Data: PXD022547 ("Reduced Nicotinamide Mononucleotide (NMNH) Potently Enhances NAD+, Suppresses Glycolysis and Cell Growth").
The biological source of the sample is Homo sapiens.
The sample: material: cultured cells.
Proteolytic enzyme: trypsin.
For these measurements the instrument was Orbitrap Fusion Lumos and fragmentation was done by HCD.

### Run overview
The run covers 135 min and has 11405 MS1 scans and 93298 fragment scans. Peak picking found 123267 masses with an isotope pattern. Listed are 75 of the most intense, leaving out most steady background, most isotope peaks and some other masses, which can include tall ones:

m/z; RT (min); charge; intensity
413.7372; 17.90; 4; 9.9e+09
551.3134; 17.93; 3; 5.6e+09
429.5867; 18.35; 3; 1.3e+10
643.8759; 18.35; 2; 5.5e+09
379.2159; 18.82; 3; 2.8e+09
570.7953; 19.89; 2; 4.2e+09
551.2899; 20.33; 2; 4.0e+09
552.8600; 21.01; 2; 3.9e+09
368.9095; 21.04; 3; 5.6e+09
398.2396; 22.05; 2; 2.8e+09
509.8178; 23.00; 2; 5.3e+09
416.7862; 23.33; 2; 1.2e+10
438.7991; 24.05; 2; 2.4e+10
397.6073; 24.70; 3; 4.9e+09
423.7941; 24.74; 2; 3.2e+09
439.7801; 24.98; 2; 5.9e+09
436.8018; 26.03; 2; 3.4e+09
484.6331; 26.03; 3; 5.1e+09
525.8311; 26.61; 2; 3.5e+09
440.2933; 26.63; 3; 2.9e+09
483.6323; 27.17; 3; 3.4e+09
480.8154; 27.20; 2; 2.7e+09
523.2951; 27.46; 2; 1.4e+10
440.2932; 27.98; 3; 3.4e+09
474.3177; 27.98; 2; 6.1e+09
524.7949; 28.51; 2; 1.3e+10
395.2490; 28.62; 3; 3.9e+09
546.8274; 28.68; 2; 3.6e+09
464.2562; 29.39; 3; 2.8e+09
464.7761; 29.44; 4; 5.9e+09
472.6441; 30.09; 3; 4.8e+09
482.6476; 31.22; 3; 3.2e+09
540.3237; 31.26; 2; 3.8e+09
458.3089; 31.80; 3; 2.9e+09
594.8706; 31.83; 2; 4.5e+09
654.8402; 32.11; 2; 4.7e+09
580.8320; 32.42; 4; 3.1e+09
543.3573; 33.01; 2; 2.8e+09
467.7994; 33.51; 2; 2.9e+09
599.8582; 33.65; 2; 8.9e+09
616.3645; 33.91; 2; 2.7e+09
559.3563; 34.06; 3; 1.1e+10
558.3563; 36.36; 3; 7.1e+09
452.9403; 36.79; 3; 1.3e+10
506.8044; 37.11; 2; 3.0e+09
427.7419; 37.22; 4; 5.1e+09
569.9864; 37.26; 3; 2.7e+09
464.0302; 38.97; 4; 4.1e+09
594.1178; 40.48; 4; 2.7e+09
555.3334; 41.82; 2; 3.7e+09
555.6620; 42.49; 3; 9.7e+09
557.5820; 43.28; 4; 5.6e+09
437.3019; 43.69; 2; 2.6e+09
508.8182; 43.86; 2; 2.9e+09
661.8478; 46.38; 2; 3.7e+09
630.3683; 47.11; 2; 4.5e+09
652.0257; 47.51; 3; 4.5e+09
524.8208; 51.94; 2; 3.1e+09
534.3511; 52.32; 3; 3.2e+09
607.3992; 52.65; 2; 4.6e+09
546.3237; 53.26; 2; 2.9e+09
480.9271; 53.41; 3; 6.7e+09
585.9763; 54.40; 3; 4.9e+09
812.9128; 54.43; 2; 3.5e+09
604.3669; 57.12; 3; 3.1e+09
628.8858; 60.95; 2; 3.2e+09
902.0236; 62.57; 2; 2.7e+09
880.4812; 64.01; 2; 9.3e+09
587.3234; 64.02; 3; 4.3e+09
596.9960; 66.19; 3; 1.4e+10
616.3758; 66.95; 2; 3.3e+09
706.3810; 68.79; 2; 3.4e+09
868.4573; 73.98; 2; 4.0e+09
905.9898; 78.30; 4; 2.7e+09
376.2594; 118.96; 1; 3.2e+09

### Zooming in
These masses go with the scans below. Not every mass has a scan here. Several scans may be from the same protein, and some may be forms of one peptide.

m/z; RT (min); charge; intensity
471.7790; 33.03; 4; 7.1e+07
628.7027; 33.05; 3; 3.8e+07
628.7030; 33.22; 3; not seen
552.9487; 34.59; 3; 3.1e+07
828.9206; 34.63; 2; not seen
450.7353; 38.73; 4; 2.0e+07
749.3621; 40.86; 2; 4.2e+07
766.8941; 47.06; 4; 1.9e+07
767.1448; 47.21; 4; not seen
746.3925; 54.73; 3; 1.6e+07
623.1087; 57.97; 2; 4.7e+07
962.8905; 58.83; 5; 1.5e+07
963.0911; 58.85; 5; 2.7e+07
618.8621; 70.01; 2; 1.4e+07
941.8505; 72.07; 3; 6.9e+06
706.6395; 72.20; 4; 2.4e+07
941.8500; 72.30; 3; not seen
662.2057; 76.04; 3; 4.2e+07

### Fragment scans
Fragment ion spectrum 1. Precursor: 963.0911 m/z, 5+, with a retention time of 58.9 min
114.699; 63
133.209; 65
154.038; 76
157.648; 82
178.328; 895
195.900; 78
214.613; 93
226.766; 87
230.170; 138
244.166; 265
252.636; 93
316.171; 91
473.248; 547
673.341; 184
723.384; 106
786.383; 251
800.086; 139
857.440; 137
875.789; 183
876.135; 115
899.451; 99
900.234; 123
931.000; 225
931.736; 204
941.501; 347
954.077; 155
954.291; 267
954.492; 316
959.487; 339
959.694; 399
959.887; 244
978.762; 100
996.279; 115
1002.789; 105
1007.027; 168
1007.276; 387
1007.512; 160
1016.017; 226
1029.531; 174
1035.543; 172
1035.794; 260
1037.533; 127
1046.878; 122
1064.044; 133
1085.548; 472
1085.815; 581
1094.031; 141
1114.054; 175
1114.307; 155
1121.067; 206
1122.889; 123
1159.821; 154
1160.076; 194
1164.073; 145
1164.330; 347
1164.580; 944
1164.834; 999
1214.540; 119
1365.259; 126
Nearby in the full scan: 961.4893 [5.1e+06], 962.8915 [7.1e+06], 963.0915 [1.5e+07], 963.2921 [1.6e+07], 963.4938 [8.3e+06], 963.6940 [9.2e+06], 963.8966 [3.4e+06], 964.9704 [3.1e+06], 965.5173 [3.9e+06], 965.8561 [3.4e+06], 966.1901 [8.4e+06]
Possible peptides:
- [+229.1629]-EAENPEGEEK[+229.1629]EAATLEVERPLPMEVEK[+229.1629]NSTPSEPGSGR with an M+1 precursor	uncertain, 60%
Protein: Hepatoma-derived growth factor (HDGF, P51858), if the peptide is right
Marked peaks: y5 (473.248) | y8 (786.383) | y12(2+) (723.384) | y17(2+) (1016.017) | y19(2+) (1121.067) | y22(3+) (875.789) | y27(3+) (1037.533) | b4 (673.341) | b9 (1214.540) | b19(3+) (857.440) | y18-17(2+) (1064.044) | precursor-17(5+) (959.487) | cleaved tag (230.170) | precursor-17(5+)+i (959.694) | precursor-17(5+)+2i (959.887)

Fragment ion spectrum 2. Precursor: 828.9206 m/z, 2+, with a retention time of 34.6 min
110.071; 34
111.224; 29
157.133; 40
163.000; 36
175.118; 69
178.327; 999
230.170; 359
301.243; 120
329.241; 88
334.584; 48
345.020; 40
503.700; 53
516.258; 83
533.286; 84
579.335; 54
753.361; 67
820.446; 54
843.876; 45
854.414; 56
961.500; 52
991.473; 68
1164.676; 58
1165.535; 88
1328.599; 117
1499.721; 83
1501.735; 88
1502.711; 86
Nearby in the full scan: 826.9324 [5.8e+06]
Possible peptides:
- [+229.1629]-VYSSHTGYPGGFR	secure, 99%
Protein: Large ribosomal subunit protein uL13m (MRPL13, Q9BYD1)
Marked peaks: y1 (175.118) | y5 (533.286) | y7 (753.361) | y8 (854.414) | y9 (991.473) | y11 (1165.535) | y12 (1328.599) | b1 (329.241) | b3 (579.335) | b7 (961.500) | y5-17 (516.258) | a1 (301.243) | immonium H (110.071) | cleaved tag (230.170)

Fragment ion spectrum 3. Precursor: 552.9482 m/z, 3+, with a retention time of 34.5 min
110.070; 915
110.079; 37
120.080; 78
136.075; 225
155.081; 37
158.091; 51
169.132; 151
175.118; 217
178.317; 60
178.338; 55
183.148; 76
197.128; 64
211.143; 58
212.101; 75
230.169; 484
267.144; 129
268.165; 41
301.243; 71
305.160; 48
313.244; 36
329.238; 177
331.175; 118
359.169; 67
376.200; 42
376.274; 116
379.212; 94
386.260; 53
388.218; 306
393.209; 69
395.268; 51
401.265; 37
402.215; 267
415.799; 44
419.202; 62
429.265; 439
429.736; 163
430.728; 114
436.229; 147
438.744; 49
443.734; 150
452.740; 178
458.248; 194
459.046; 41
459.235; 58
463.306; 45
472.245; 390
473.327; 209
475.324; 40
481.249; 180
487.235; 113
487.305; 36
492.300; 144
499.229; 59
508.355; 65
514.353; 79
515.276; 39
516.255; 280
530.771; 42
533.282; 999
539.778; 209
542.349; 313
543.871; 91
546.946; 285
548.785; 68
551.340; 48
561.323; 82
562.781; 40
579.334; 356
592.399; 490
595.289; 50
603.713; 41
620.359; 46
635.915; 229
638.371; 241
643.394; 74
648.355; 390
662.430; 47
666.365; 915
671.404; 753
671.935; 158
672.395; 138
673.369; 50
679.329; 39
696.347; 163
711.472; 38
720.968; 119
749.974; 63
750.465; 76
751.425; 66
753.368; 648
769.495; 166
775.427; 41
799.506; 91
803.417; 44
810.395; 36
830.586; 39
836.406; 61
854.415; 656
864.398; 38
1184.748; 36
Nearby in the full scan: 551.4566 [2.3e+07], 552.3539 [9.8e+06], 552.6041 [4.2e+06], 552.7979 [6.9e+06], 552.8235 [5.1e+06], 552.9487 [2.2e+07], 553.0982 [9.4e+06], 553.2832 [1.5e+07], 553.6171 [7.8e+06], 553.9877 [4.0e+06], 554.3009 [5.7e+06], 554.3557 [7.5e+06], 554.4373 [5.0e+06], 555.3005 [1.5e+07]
Same neutral mass as scan 2, at another charge and at about the same time. The peaks in common include that scan's b1, b3, y1, y5, y7 and y8.
Possible peptides:
- [+229.1629]-VYSSHTGYPGGFR	secure, 99%
Protein: Large ribosomal subunit protein uL13m (MRPL13, Q9BYD1)
Marked peaks: y1 (175.118) | y3 (379.212) | y4 (436.229) | y5 (533.282) | y5(2+) (267.144) | y6 (696.347) | y7 (753.368) | y8 (854.415) | b1 (329.238) | b2 (492.300) | b3 (579.334) | b4 (666.365) | b5 (803.417) | b5(2+) (402.215) | b6(2+) (452.740) | b7(2+) (481.249) | b8(2+) (562.781) | y1-17 (158.091) | y2-17 (305.160) | y4-17 (419.202) | y5-17 (516.255) | y8-18 (836.406) | y9-18(2+) (487.235) | b3-18 (561.323) | b4-18 (648.355) | b5-18(2+) (393.209) | b6-18(2+) (443.734) | b7-18(2+) (472.245) | a1 (301.243) | a3 (551.340) | a4 (638.371) | a5 (775.427) | precursor-18(3+) (546.946) | internal-PG (155.081) | internal-PGG (212.101) | internal-PGGF (359.169) | immonium H (110.070) | immonium F (120.080) | immonium Y (136.075) | cleaved tag (230.169)

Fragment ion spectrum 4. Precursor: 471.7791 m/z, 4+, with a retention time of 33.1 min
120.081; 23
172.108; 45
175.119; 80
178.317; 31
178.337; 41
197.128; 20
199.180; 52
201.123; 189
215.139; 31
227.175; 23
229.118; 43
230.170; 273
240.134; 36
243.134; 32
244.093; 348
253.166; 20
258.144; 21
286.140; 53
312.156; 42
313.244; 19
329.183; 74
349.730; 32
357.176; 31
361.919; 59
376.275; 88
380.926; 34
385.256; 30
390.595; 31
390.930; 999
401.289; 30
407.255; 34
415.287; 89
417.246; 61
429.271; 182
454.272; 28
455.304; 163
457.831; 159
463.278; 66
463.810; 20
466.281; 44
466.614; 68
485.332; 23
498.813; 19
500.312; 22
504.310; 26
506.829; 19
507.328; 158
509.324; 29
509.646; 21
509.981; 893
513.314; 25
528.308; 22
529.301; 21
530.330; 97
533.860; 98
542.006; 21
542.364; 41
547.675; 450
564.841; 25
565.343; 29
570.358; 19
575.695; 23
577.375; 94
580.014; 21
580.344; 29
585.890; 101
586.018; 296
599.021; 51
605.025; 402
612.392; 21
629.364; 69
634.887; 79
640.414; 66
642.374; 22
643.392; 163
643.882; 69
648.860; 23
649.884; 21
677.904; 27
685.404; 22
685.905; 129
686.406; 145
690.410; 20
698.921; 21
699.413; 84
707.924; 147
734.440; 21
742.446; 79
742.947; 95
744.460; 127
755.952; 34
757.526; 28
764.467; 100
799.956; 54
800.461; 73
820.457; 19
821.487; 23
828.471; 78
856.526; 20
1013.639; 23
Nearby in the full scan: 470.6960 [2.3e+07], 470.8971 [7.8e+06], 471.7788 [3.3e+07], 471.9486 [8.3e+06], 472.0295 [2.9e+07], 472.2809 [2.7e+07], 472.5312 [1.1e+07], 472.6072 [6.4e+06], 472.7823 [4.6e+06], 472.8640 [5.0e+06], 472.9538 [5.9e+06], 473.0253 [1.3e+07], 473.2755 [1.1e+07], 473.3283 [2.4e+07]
Possible peptides:
- AGDLLEDSPK[+229.1629]RPK[+229.1629]	secure, 99%
Protein: Hepatoma-derived growth factor (HDGF, P51858)
Marked peaks: y1 (376.275) | y5(3+) (361.919) | y6(2+) (585.890) | y6(3+) (390.930) | y7(3+) (429.271) | y8(2+) (707.924) | y9(2+) (764.467) | y9(3+) (509.981) | y10(3+) (547.675) | y11(3+) (586.018) | y12(3+) (605.025) | b3 (244.093) | b4 (357.176) | y4-17(2+) (485.332) | y5-17(2+) (533.860) | y6-17(2+) (577.375) | y7-17(2+) (634.887) | y8-18(2+) (698.921) | y8-17(2+) (699.413) | y9-17(2+) (755.952) | a4 (329.183) | internal-LL-28 (199.180) | internal-DL-28 (201.123) | internal-LE-28 (215.139) | internal-LL (227.175) | internal-DL (229.118) | internal-LE (243.134) | internal-GDL (286.140) | cleaved tag (230.170)

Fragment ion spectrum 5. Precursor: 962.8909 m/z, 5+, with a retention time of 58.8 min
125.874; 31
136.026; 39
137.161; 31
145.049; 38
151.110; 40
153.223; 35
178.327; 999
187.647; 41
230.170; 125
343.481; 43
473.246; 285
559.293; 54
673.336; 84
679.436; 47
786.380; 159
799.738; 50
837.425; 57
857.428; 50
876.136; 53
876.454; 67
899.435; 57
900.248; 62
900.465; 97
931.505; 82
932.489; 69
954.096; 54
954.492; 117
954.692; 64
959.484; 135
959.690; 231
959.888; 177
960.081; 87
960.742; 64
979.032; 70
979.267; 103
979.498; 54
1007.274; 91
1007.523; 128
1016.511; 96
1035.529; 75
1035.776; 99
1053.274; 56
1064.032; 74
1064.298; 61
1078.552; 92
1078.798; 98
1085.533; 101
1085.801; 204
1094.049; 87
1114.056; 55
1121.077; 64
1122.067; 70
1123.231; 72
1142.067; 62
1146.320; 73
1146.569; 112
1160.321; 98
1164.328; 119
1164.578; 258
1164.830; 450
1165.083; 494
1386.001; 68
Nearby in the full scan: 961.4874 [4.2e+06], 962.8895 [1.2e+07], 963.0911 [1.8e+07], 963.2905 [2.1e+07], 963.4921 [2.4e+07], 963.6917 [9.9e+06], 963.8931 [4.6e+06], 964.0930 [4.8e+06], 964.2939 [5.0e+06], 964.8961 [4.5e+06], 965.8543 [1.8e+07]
Possible peptides:
- [+229.1629]-EAENPEGEEK[+229.1629]EAATLEVERPLPMEVEK[+229.1629]NSTPSEPGSGR	uncertain, 60%
Protein: Hepatoma-derived growth factor (HDGF, P51858), if the peptide is right
Marked peaks: y5 (473.246) | y8 (786.380) | y14(2+) (837.425) | y19(2+) (1121.077) | y20(3+) (799.738) | b3 (559.293) | b4 (673.336) | b6 (899.435) | b19(3+) (857.428) | y18-17(2+) (1064.032) | precursor-17(5+) (959.484) | cleaved tag (230.170) | precursor-17(5+)+i (959.690) | precursor-17(5+)+2i (959.888) | precursor-17(5+)+3i (960.081)

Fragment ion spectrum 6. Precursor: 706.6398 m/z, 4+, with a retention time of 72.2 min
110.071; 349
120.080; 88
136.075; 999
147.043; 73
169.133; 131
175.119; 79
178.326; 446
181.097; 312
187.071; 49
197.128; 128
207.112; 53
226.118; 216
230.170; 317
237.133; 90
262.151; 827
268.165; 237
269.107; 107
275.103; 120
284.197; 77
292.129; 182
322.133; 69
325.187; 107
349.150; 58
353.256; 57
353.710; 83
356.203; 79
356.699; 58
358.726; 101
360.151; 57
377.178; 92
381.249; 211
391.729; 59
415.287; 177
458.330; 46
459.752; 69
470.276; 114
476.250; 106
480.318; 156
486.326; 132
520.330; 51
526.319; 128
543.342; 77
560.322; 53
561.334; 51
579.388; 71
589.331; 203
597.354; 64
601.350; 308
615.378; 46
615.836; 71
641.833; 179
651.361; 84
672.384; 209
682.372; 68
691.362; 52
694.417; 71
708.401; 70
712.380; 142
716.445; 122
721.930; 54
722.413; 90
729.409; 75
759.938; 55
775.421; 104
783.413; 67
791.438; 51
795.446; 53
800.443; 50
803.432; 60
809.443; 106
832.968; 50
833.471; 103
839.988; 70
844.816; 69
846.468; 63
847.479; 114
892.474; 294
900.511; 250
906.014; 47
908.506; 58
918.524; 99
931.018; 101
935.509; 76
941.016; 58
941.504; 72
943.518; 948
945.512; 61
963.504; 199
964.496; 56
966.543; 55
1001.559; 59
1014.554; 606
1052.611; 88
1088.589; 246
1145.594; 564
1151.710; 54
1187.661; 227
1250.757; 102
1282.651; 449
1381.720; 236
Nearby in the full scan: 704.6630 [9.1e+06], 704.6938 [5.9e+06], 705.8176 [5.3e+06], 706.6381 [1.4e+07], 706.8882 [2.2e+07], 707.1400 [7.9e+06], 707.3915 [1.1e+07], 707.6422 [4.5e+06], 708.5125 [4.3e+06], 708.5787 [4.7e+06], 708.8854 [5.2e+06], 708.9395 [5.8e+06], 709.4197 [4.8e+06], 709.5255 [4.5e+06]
Possible peptides:
- YQGK[+229.1629]ADAPVALVVHMAPASVLVDSR	secure, 99%
Protein: Zinc phosphodiesterase ELAC protein 2 (ELAC2, Q9BQ52)
Marked peaks: y1 (175.119) | y2 (262.151) | y3 (377.178) | y4 (476.250) | y5 (589.331) | y7 (775.421) | y8 (846.468) | y9 (943.518) | y10 (1014.554) | y11 (1145.594) | y12 (1282.651) | y12(2+) (641.833) | y13 (1381.720) | y13(2+) (691.362) | y16(2+) (832.968) | y18(2+) (931.018) | y19(2+) (966.543) | y23(3+) (844.816) | b2 (292.129) | b3 (349.150) | b4(2+) (353.710) | b6 (892.474) | b7 (963.504) | b10(2+) (615.836) | b11(2+) (672.384) | b14(2+) (839.988) | b14(3+) (560.322) | b16(2+) (941.016) | y3-17 (360.151) | y13-18(2+) (682.372) | b2-17 (275.103) | b7-18 (945.512) | a7 (935.509) | internal-PV-28 (169.133) | internal-AD (187.071) | internal-PV (197.128) | internal-VH (237.133) | internal-APV (268.165) | internal-HM (269.107) | internal-VAL (284.197) | internal-PVAL (381.249) | internal-GK[+229.1629] (415.287) | internal-PVALV (480.318) | internal-GK[+229.1629]A (486.326) | internal-QGK[+229.1629] (543.342) | internal-PVALVV (579.388) | internal-GK[+229.1629]AD (601.350) | immonium H (110.071) | immonium Y (136.075) | cleaved tag (230.170)

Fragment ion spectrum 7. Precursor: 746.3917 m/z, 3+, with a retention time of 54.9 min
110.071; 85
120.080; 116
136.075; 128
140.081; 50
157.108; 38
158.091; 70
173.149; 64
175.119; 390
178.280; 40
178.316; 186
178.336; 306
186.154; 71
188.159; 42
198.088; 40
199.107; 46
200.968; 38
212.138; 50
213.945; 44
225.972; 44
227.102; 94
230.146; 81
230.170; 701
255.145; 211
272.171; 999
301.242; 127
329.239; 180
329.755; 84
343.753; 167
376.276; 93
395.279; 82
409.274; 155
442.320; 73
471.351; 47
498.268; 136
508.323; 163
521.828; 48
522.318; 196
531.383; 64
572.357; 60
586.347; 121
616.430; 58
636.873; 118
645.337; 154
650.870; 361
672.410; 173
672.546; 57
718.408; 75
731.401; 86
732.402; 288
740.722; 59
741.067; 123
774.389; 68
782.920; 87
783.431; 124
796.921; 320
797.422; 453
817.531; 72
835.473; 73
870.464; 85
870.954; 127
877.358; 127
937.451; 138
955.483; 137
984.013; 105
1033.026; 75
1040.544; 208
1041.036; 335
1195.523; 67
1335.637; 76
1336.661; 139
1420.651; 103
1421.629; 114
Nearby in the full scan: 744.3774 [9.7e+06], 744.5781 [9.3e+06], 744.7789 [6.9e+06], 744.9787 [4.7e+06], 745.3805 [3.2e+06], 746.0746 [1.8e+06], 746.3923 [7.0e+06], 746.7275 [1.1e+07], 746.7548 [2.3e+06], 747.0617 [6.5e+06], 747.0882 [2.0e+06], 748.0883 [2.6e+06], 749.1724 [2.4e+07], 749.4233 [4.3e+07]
Possible peptides:
- [+229.1629]-VK[+229.1629]MPEQEYEFPEPR	secure, 99%
Protein: Anthrax toxin receptor 1 (ANTXR1, Q9H6X2)
Marked peaks: y1 (175.119) | y2 (272.171) | y4 (498.268) | y5 (645.337) | y6 (774.389) | y7 (937.451) | y11 (1420.651) | b1 (329.239) | b2(2+) (343.753) | b3 (817.531) | b3(2+) (409.274) | b5(2+) (522.318) | b6(2+) (586.347) | b7(2+) (650.870) | b8(2+) (732.402) | b9(2+) (796.921) | b10(2+) (870.464) | y1-18 (157.108) | y1-17 (158.091) | y2-17 (255.145) | a1 (301.242) | precursor-17(3+) (740.722) | internal-PE-28 (199.107) | internal-PE (227.102) | immonium F (120.080) | immonium Y (136.075) | cleaved tag (230.170) | b9(2+)+i (797.422)

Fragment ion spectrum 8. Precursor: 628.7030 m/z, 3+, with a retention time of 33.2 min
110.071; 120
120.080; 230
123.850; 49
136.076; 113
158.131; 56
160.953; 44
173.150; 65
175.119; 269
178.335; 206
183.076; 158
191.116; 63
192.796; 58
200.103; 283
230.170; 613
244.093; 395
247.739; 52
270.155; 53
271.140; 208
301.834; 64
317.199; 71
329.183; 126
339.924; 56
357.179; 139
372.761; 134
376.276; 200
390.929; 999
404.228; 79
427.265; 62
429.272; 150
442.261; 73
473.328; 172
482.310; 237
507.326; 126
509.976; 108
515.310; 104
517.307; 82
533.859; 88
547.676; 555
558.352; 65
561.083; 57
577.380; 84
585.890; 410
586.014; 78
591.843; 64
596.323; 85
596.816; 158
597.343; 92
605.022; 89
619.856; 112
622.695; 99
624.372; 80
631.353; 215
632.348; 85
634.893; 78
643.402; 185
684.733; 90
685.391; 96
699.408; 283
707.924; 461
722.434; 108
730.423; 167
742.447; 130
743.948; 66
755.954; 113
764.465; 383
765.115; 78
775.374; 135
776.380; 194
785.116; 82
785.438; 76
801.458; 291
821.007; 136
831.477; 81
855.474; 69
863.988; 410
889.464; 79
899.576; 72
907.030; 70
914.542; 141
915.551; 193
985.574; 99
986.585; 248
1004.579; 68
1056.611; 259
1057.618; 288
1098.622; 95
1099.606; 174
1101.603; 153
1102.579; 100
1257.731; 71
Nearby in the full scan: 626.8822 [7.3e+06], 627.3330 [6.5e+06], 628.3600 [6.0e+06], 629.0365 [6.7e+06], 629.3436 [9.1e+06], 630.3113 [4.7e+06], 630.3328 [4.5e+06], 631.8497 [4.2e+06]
Same neutral mass as scan 4, in a different charge state and at about the same time. Recurring here: scan 4's b4, y1, y6(2+), y8(2+), y9(2+), y10(3+), y11(3+) and y12(3+).
Possible peptides:
- AGDLLEDSPK[+229.1629]RPK[+229.1629]	secure, 99%
Protein: Hepatoma-derived growth factor (HDGF, P51858)
Marked peaks: y1 (376.276) | y2 (473.328) | y6(2+) (585.890) | y7(2+) (643.402) | y8(2+) (707.924) | y9(2+) (764.465) | y10(2+) (821.007) | y10(3+) (547.676) | y11(3+) (586.014) | y12(2+) (907.030) | y12(3+) (605.022) | b3 (244.093) | b4 (357.179) | y5-17(2+) (533.859) | y6-17(2+) (577.380) | y7-17(2+) (634.893) | y8-17(2+) (699.408) | y9-17(2+) (755.954) | a4 (329.183) | precursor-18(3+) (622.695) | cleaved tag (230.170)

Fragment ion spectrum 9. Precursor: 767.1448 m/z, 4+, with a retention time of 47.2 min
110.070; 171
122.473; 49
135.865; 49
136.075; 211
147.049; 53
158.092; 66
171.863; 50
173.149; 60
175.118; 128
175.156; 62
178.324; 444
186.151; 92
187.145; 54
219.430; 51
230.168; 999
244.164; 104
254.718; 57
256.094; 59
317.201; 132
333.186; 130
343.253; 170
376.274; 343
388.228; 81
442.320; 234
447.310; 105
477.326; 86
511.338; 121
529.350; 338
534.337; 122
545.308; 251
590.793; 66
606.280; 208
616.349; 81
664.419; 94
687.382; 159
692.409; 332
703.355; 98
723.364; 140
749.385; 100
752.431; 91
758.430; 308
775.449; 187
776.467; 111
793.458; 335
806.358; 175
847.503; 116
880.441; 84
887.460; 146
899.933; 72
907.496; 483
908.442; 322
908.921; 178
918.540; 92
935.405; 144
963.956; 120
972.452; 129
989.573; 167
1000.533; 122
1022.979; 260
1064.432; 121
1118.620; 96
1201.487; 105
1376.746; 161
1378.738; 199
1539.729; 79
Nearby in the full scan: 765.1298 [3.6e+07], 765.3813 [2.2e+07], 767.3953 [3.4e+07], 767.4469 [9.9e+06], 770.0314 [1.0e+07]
Possible peptides:
- [+229.1629]-LVSYTNLTQGAK[+229.1629]EHEEAESGEGTR with an M+1 precursor	secure, 99%
Protein: Solute carrier family 12 member 4 (SLC12A4, Q9UP95)
Marked peaks: y1 (175.118) | y3 (333.186) | y6 (606.280) | y8 (806.358) | y9 (935.405) | y10 (1064.432) | y11 (1201.487) | y15(2+) (908.442) | y16(2+) (972.452) | y17(2+) (1022.979) | b1 (343.253) | b2 (442.320) | b3 (529.350) | b4 (692.409) | b5 (793.458) | b6 (907.496) | y1-17 (158.092) | y15-17(2+) (899.933) | y16-17(2+) (963.956) | b3-18 (511.338) | b5-18 (775.449) | a4 (664.419) | immonium H (110.070) | immonium Y (136.075) | cleaved tag (230.168)

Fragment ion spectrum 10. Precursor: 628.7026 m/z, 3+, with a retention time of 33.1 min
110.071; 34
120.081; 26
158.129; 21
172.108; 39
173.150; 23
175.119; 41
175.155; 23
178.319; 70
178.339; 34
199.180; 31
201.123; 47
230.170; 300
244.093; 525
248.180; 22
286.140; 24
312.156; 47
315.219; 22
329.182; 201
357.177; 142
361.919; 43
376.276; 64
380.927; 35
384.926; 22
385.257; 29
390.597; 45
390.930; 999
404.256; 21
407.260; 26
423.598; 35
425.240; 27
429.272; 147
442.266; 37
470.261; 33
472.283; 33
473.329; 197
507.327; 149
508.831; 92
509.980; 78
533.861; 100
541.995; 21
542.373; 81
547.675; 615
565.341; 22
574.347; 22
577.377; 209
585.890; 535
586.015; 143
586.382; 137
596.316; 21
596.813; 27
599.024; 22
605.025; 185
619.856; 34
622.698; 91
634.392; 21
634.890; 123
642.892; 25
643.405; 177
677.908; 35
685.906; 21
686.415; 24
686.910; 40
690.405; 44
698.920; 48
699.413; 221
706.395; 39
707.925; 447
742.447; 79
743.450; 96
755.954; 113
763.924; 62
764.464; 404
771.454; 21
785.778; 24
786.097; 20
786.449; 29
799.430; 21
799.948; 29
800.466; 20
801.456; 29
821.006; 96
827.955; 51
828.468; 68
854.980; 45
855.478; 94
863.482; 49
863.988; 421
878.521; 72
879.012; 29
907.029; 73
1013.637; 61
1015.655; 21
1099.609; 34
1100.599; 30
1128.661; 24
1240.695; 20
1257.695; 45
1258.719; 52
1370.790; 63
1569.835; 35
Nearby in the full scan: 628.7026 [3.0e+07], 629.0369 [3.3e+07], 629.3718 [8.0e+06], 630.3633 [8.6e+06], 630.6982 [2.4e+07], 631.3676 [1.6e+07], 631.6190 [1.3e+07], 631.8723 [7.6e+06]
Same precursor as scan 8 and at about the same time. The peaks in common include scan 8's y7(2+), y8(2+), y9(2+), y10(2+), y10(3+), y11(3+), y12(2+) and y12(3+).
Possible peptides:
- AGDLLEDSPK[+229.1629]RPK[+229.1629]	secure, 99%
Protein: Hepatoma-derived growth factor (HDGF, P51858)
Marked peaks: y1 (376.276) | y2 (473.329) | y3(2+) (315.219) | y5(2+) (542.373) | y6(2+) (585.890) | y7(2+) (643.405) | y8(2+) (707.925) | y9(2+) (764.464) | y10(2+) (821.006) | y10(3+) (547.675) | y11(2+) (878.521) | y11(3+) (586.015) | y12(2+) (907.029) | y12(3+) (605.025) | b3 (244.093) | b4 (357.177) | b5 (470.261) | b11(2+) (706.395) | y5-17(2+) (533.861) | y6-17(2+) (577.377) | y7-18(2+) (634.392) | y7-17(2+) (634.890) | y8-18(2+) (698.920) | y8-17(2+) (699.413) | y9-17(2+) (755.954) | a4 (329.182) | a5 (442.266) | precursor-18(3+) (622.698) | internal-GDL (286.140) | cleaved tag (230.170)

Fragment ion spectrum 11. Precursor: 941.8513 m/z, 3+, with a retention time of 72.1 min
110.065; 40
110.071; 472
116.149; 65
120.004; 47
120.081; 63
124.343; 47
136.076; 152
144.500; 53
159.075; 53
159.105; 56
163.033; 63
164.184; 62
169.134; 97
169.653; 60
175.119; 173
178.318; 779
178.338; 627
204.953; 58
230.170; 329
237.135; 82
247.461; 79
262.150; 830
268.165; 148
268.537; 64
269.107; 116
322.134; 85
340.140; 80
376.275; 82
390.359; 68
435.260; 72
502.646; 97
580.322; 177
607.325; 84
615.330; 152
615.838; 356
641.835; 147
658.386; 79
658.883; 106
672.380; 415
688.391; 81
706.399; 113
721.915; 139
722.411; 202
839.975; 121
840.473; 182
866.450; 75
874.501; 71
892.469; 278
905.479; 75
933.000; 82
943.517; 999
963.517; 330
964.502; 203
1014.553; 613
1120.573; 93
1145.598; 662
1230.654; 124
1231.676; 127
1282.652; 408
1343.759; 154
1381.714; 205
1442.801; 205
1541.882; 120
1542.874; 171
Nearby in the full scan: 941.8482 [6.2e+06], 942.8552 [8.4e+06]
Same neutral mass as scan 6, at another charge and at about the same time. Recurring here: scan 6's y1, y2, y9, y10, y11, y12, y12(2+) and y13.
Possible peptides:
- YQGK[+229.1629]ADAPVALVVHMAPASVLVDSR	secure, 99%
Protein: Zinc phosphodiesterase ELAC protein 2 (ELAC2, Q9BQ52)
Marked peaks: y1 (175.119) | y2 (262.150) | y6 (688.391) | y9 (943.517) | y10 (1014.553) | y11 (1145.598) | y12 (1282.652) | y12(2+) (641.835) | y13 (1381.714) | b4 (706.399) | b6 (892.469) | b7 (963.517) | b9(2+) (580.322) | b10 (1230.654) | b10(2+) (615.838) | b11 (1343.759) | b11(2+) (672.380) | b12 (1442.801) | b12(2+) (721.915) | b13 (1541.882) | b14(2+) (839.975) | b10-17(2+) (607.325) | internal-AS (159.075) | internal-VH (237.135) | internal-APV (268.165) | internal-HM (269.107) | internal-HMA (340.140) | immonium H (110.071) | immonium Y (136.076) | cleaved tag (230.170) | b12(2+)+i (722.411) | b14(2+)+i (840.473) | b13+i (1542.874)

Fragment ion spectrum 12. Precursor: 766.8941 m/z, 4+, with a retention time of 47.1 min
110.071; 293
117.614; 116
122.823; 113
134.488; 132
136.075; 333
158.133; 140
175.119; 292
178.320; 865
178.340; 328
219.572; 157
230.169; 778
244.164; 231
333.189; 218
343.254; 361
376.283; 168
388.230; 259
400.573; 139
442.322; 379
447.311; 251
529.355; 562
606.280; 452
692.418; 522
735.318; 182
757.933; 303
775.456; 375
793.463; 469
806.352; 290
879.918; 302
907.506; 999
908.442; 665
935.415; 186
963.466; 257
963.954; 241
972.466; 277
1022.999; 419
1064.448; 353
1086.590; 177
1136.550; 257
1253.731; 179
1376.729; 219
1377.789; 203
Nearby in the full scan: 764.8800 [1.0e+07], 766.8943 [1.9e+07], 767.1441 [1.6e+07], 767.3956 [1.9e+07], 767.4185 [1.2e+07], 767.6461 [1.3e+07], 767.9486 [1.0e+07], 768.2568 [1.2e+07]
Possible peptides:
- [+229.1629]-LVSYTNLTQGAK[+229.1629]EHEEAESGEGTR	secure, 99%
Protein: Solute carrier family 12 member 4 (SLC12A4, Q9UP95)
Marked peaks: y1 (175.119) | y3 (333.189) | y6 (606.280) | y7 (735.318) | y8 (806.352) | y9 (935.415) | y10 (1064.448) | y14(2+) (879.918) | y15(2+) (908.442) | y16(2+) (972.466) | y17(2+) (1022.999) | y19(2+) (1136.550) | b1 (343.254) | b2 (442.322) | b3 (529.355) | b4 (692.418) | b5 (793.463) | b6 (907.506) | y16-18(2+) (963.466) | y16-17(2+) (963.954) | b5-18 (775.456) | immonium H (110.071) | immonium Y (136.075) | cleaved tag (230.169)

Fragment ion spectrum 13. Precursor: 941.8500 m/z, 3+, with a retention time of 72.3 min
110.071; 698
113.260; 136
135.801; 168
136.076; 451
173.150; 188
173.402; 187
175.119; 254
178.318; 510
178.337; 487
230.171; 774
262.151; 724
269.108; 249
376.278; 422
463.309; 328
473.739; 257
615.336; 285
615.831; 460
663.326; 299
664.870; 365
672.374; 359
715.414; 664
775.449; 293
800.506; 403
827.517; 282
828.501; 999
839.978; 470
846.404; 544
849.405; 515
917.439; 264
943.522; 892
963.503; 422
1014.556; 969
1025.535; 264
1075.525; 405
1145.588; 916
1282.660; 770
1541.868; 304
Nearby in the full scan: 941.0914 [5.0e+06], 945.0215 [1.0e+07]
Same neutral mass as scan 6, in a different charge state and at about the same time. The peaks in common include that scan's b11(2+), b14(2+), y1, y2, y9, y10, y11 and y12.
Possible peptides:
- YQGK[+229.1629]ADAPVALVVHMAPASVLVDSR	probable, 90%
Protein: Zinc phosphodiesterase ELAC protein 2 (ELAC2, Q9BQ52)
Marked peaks: y1 (175.119) | y2 (262.151) | y9 (943.522) | y10 (1014.556) | y11 (1145.588) | y12 (1282.660) | b7 (963.503) | b10(2+) (615.831) | b11(2+) (672.374) | b13 (1541.868) | b14(2+) (839.978) | b7-17(2+) (473.739) | internal-HM (269.108) | immonium H (110.071) | immonium Y (136.076) | cleaved tag (230.171)

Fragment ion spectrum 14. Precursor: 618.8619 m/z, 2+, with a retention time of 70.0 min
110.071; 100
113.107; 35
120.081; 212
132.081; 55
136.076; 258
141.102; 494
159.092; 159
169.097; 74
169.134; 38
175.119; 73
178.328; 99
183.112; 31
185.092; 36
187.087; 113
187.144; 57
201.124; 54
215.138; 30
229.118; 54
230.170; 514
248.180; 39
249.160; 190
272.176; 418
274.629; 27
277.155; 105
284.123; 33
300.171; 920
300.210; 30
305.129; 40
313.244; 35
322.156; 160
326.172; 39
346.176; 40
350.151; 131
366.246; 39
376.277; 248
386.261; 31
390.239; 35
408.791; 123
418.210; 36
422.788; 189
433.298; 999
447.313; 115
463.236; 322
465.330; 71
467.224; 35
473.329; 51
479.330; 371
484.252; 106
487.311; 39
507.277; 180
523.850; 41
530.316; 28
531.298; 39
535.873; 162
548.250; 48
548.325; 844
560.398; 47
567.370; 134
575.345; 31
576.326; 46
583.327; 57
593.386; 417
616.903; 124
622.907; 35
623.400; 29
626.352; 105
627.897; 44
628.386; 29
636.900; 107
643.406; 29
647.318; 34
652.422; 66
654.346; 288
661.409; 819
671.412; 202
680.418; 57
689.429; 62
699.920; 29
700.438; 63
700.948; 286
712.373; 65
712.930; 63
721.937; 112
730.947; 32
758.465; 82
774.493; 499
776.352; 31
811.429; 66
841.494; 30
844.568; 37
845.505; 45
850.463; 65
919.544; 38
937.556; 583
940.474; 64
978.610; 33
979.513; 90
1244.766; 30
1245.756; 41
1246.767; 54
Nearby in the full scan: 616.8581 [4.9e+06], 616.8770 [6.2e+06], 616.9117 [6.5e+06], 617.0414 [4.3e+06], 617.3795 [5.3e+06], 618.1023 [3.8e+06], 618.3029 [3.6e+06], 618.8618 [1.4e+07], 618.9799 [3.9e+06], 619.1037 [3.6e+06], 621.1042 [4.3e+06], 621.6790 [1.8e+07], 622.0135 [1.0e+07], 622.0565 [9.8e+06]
Possible peptides:
- IWYLLDGK[+229.1629]	secure, 99%
Protein: Large ribosomal subunit protein uL13m (MRPL13, Q9BYD1)
Marked peaks: y1 (376.277) | y2 (433.298) | y3 (548.325) | y4 (661.409) | y5 (774.493) | y6 (937.556) | b2 (300.171) | b3 (463.236) | y3-18 (530.316) | y3-17 (531.298) | y6-18 (919.544) | a2 (272.176) | internal-LD-28 (201.124) | internal-LD (229.118) | internal-YL-28 (249.160) | internal-YL (277.155) | internal-WY-28 (322.156) | internal-WY (350.151) | internal-YLL (390.239) | immonium Y (136.076) | immonium W (159.092) | cleaved tag (230.170)

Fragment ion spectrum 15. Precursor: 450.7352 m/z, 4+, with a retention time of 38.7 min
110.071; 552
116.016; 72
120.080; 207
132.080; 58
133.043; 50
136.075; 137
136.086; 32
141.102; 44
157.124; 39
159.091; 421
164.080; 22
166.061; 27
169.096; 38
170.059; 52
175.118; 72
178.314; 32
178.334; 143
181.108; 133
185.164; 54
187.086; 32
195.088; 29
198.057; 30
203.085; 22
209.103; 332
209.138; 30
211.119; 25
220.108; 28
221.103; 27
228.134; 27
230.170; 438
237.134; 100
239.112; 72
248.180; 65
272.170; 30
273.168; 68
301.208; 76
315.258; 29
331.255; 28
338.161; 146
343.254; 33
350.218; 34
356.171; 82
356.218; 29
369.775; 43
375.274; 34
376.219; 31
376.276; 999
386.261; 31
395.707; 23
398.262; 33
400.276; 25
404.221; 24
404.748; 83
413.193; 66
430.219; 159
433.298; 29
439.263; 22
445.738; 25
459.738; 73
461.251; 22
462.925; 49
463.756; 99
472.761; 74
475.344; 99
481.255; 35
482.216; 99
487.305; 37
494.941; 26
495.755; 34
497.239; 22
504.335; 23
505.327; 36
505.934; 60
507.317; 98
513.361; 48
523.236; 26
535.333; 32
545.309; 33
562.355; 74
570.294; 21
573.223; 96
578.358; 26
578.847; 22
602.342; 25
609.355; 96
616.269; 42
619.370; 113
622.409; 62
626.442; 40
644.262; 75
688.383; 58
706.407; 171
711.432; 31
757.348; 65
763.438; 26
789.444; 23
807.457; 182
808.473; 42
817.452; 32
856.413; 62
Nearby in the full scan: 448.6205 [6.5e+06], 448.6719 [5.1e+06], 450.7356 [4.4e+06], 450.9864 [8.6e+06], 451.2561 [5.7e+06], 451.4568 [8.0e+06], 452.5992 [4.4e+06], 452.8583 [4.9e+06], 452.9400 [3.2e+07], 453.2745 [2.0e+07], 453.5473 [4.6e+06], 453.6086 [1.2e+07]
Possible peptides:
- HAFGC[+57.0215]ALVHTSGWK[+229.1629]	secure, 99%
Protein: Zinc phosphodiesterase ELAC protein 2 (ELAC2, Q9BQ52)
Marked peaks: y1 (376.276) | y2 (562.355) | y4 (706.407) | y5 (807.457) | y6(2+) (472.761) | b2 (209.103) | b3 (356.171) | b4 (413.193) | b5 (573.223) | b6 (644.262) | b7 (757.348) | b8 (856.413) | b9(2+) (497.239) | y2-17(2+) (273.168) | y5-18 (789.444) | y6-18(2+) (463.756) | b3-18 (338.161) | a2 (181.108) | a6 (616.269) | internal-VH-28 (209.138) | internal-HT-28 (211.119) | internal-HT-18 (221.103) | internal-VH (237.134) | internal-HT (239.112) | internal-LVH (350.218) | immonium H (110.071) | immonium F (120.080) | immonium C(cam) (133.043) | immonium W (159.091) | cleaved tag (230.170)

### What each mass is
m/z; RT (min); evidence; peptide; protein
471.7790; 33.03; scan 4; AGDLLEDSPK[+229.1629]RPK[+229.1629]; HDGF
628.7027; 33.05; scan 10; AGDLLEDSPK[+229.1629]RPK[+229.1629]; HDGF
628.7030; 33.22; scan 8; AGDLLEDSPK[+229.1629]RPK[+229.1629]; HDGF
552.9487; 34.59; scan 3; [+229.1629]-VYSSHTGYPGGFR; MRPL13
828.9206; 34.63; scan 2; [+229.1629]-VYSSHTGYPGGFR; MRPL13
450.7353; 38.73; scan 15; HAFGC[+57.0215]ALVHTSGWK[+229.1629]; ELAC2
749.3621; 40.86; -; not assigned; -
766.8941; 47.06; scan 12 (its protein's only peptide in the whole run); [+229.1629]-LVSYTNLTQGAK[+229.1629]EHEEAESGEGTR; SLC12A4 (rests on one peptide)
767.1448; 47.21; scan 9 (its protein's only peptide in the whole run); [+229.1629]-LVSYTNLTQGAK[+229.1629]EHEEAESGEGTR with an M+1 precursor; SLC12A4 (rests on one peptide)
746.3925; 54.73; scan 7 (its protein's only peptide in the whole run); [+229.1629]-VK[+229.1629]MPEQEYEFPEPR; ANTXR1 (rests on one peptide)
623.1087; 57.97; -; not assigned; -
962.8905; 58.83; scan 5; [+229.1629]-EAENPEGEEK[+229.1629]EAATLEVERPLPMEVEK[+229.1629]NSTPSEPGSGR (uncertain); HDGF, if the peptide is right
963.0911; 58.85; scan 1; [+229.1629]-EAENPEGEEK[+229.1629]EAATLEVERPLPMEVEK[+229.1629]NSTPSEPGSGR with an M+1 precursor (uncertain); HDGF, if the peptide is right
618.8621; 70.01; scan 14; IWYLLDGK[+229.1629]; MRPL13
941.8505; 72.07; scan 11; YQGK[+229.1629]ADAPVALVVHMAPASVLVDSR; ELAC2
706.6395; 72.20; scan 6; YQGK[+229.1629]ADAPVALVVHMAPASVLVDSR; ELAC2
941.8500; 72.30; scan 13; YQGK[+229.1629]ADAPVALVVHMAPASVLVDSR; ELAC2
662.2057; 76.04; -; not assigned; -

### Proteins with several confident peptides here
- Scans 2, 3 and 14: 2 peptides of Large ribosomal subunit protein uL13m (MRPL13, Q9BYD1). These scans cover residues 17-24 and 76-88 of its 178 residues.
- Scans 6, 11, 13 and 15: 2 peptides of Zinc phosphodiesterase ELAC protein 2 (ELAC2, Q9BQ52). These scans cover residues 329-353 and 647-660 of its 826 residues.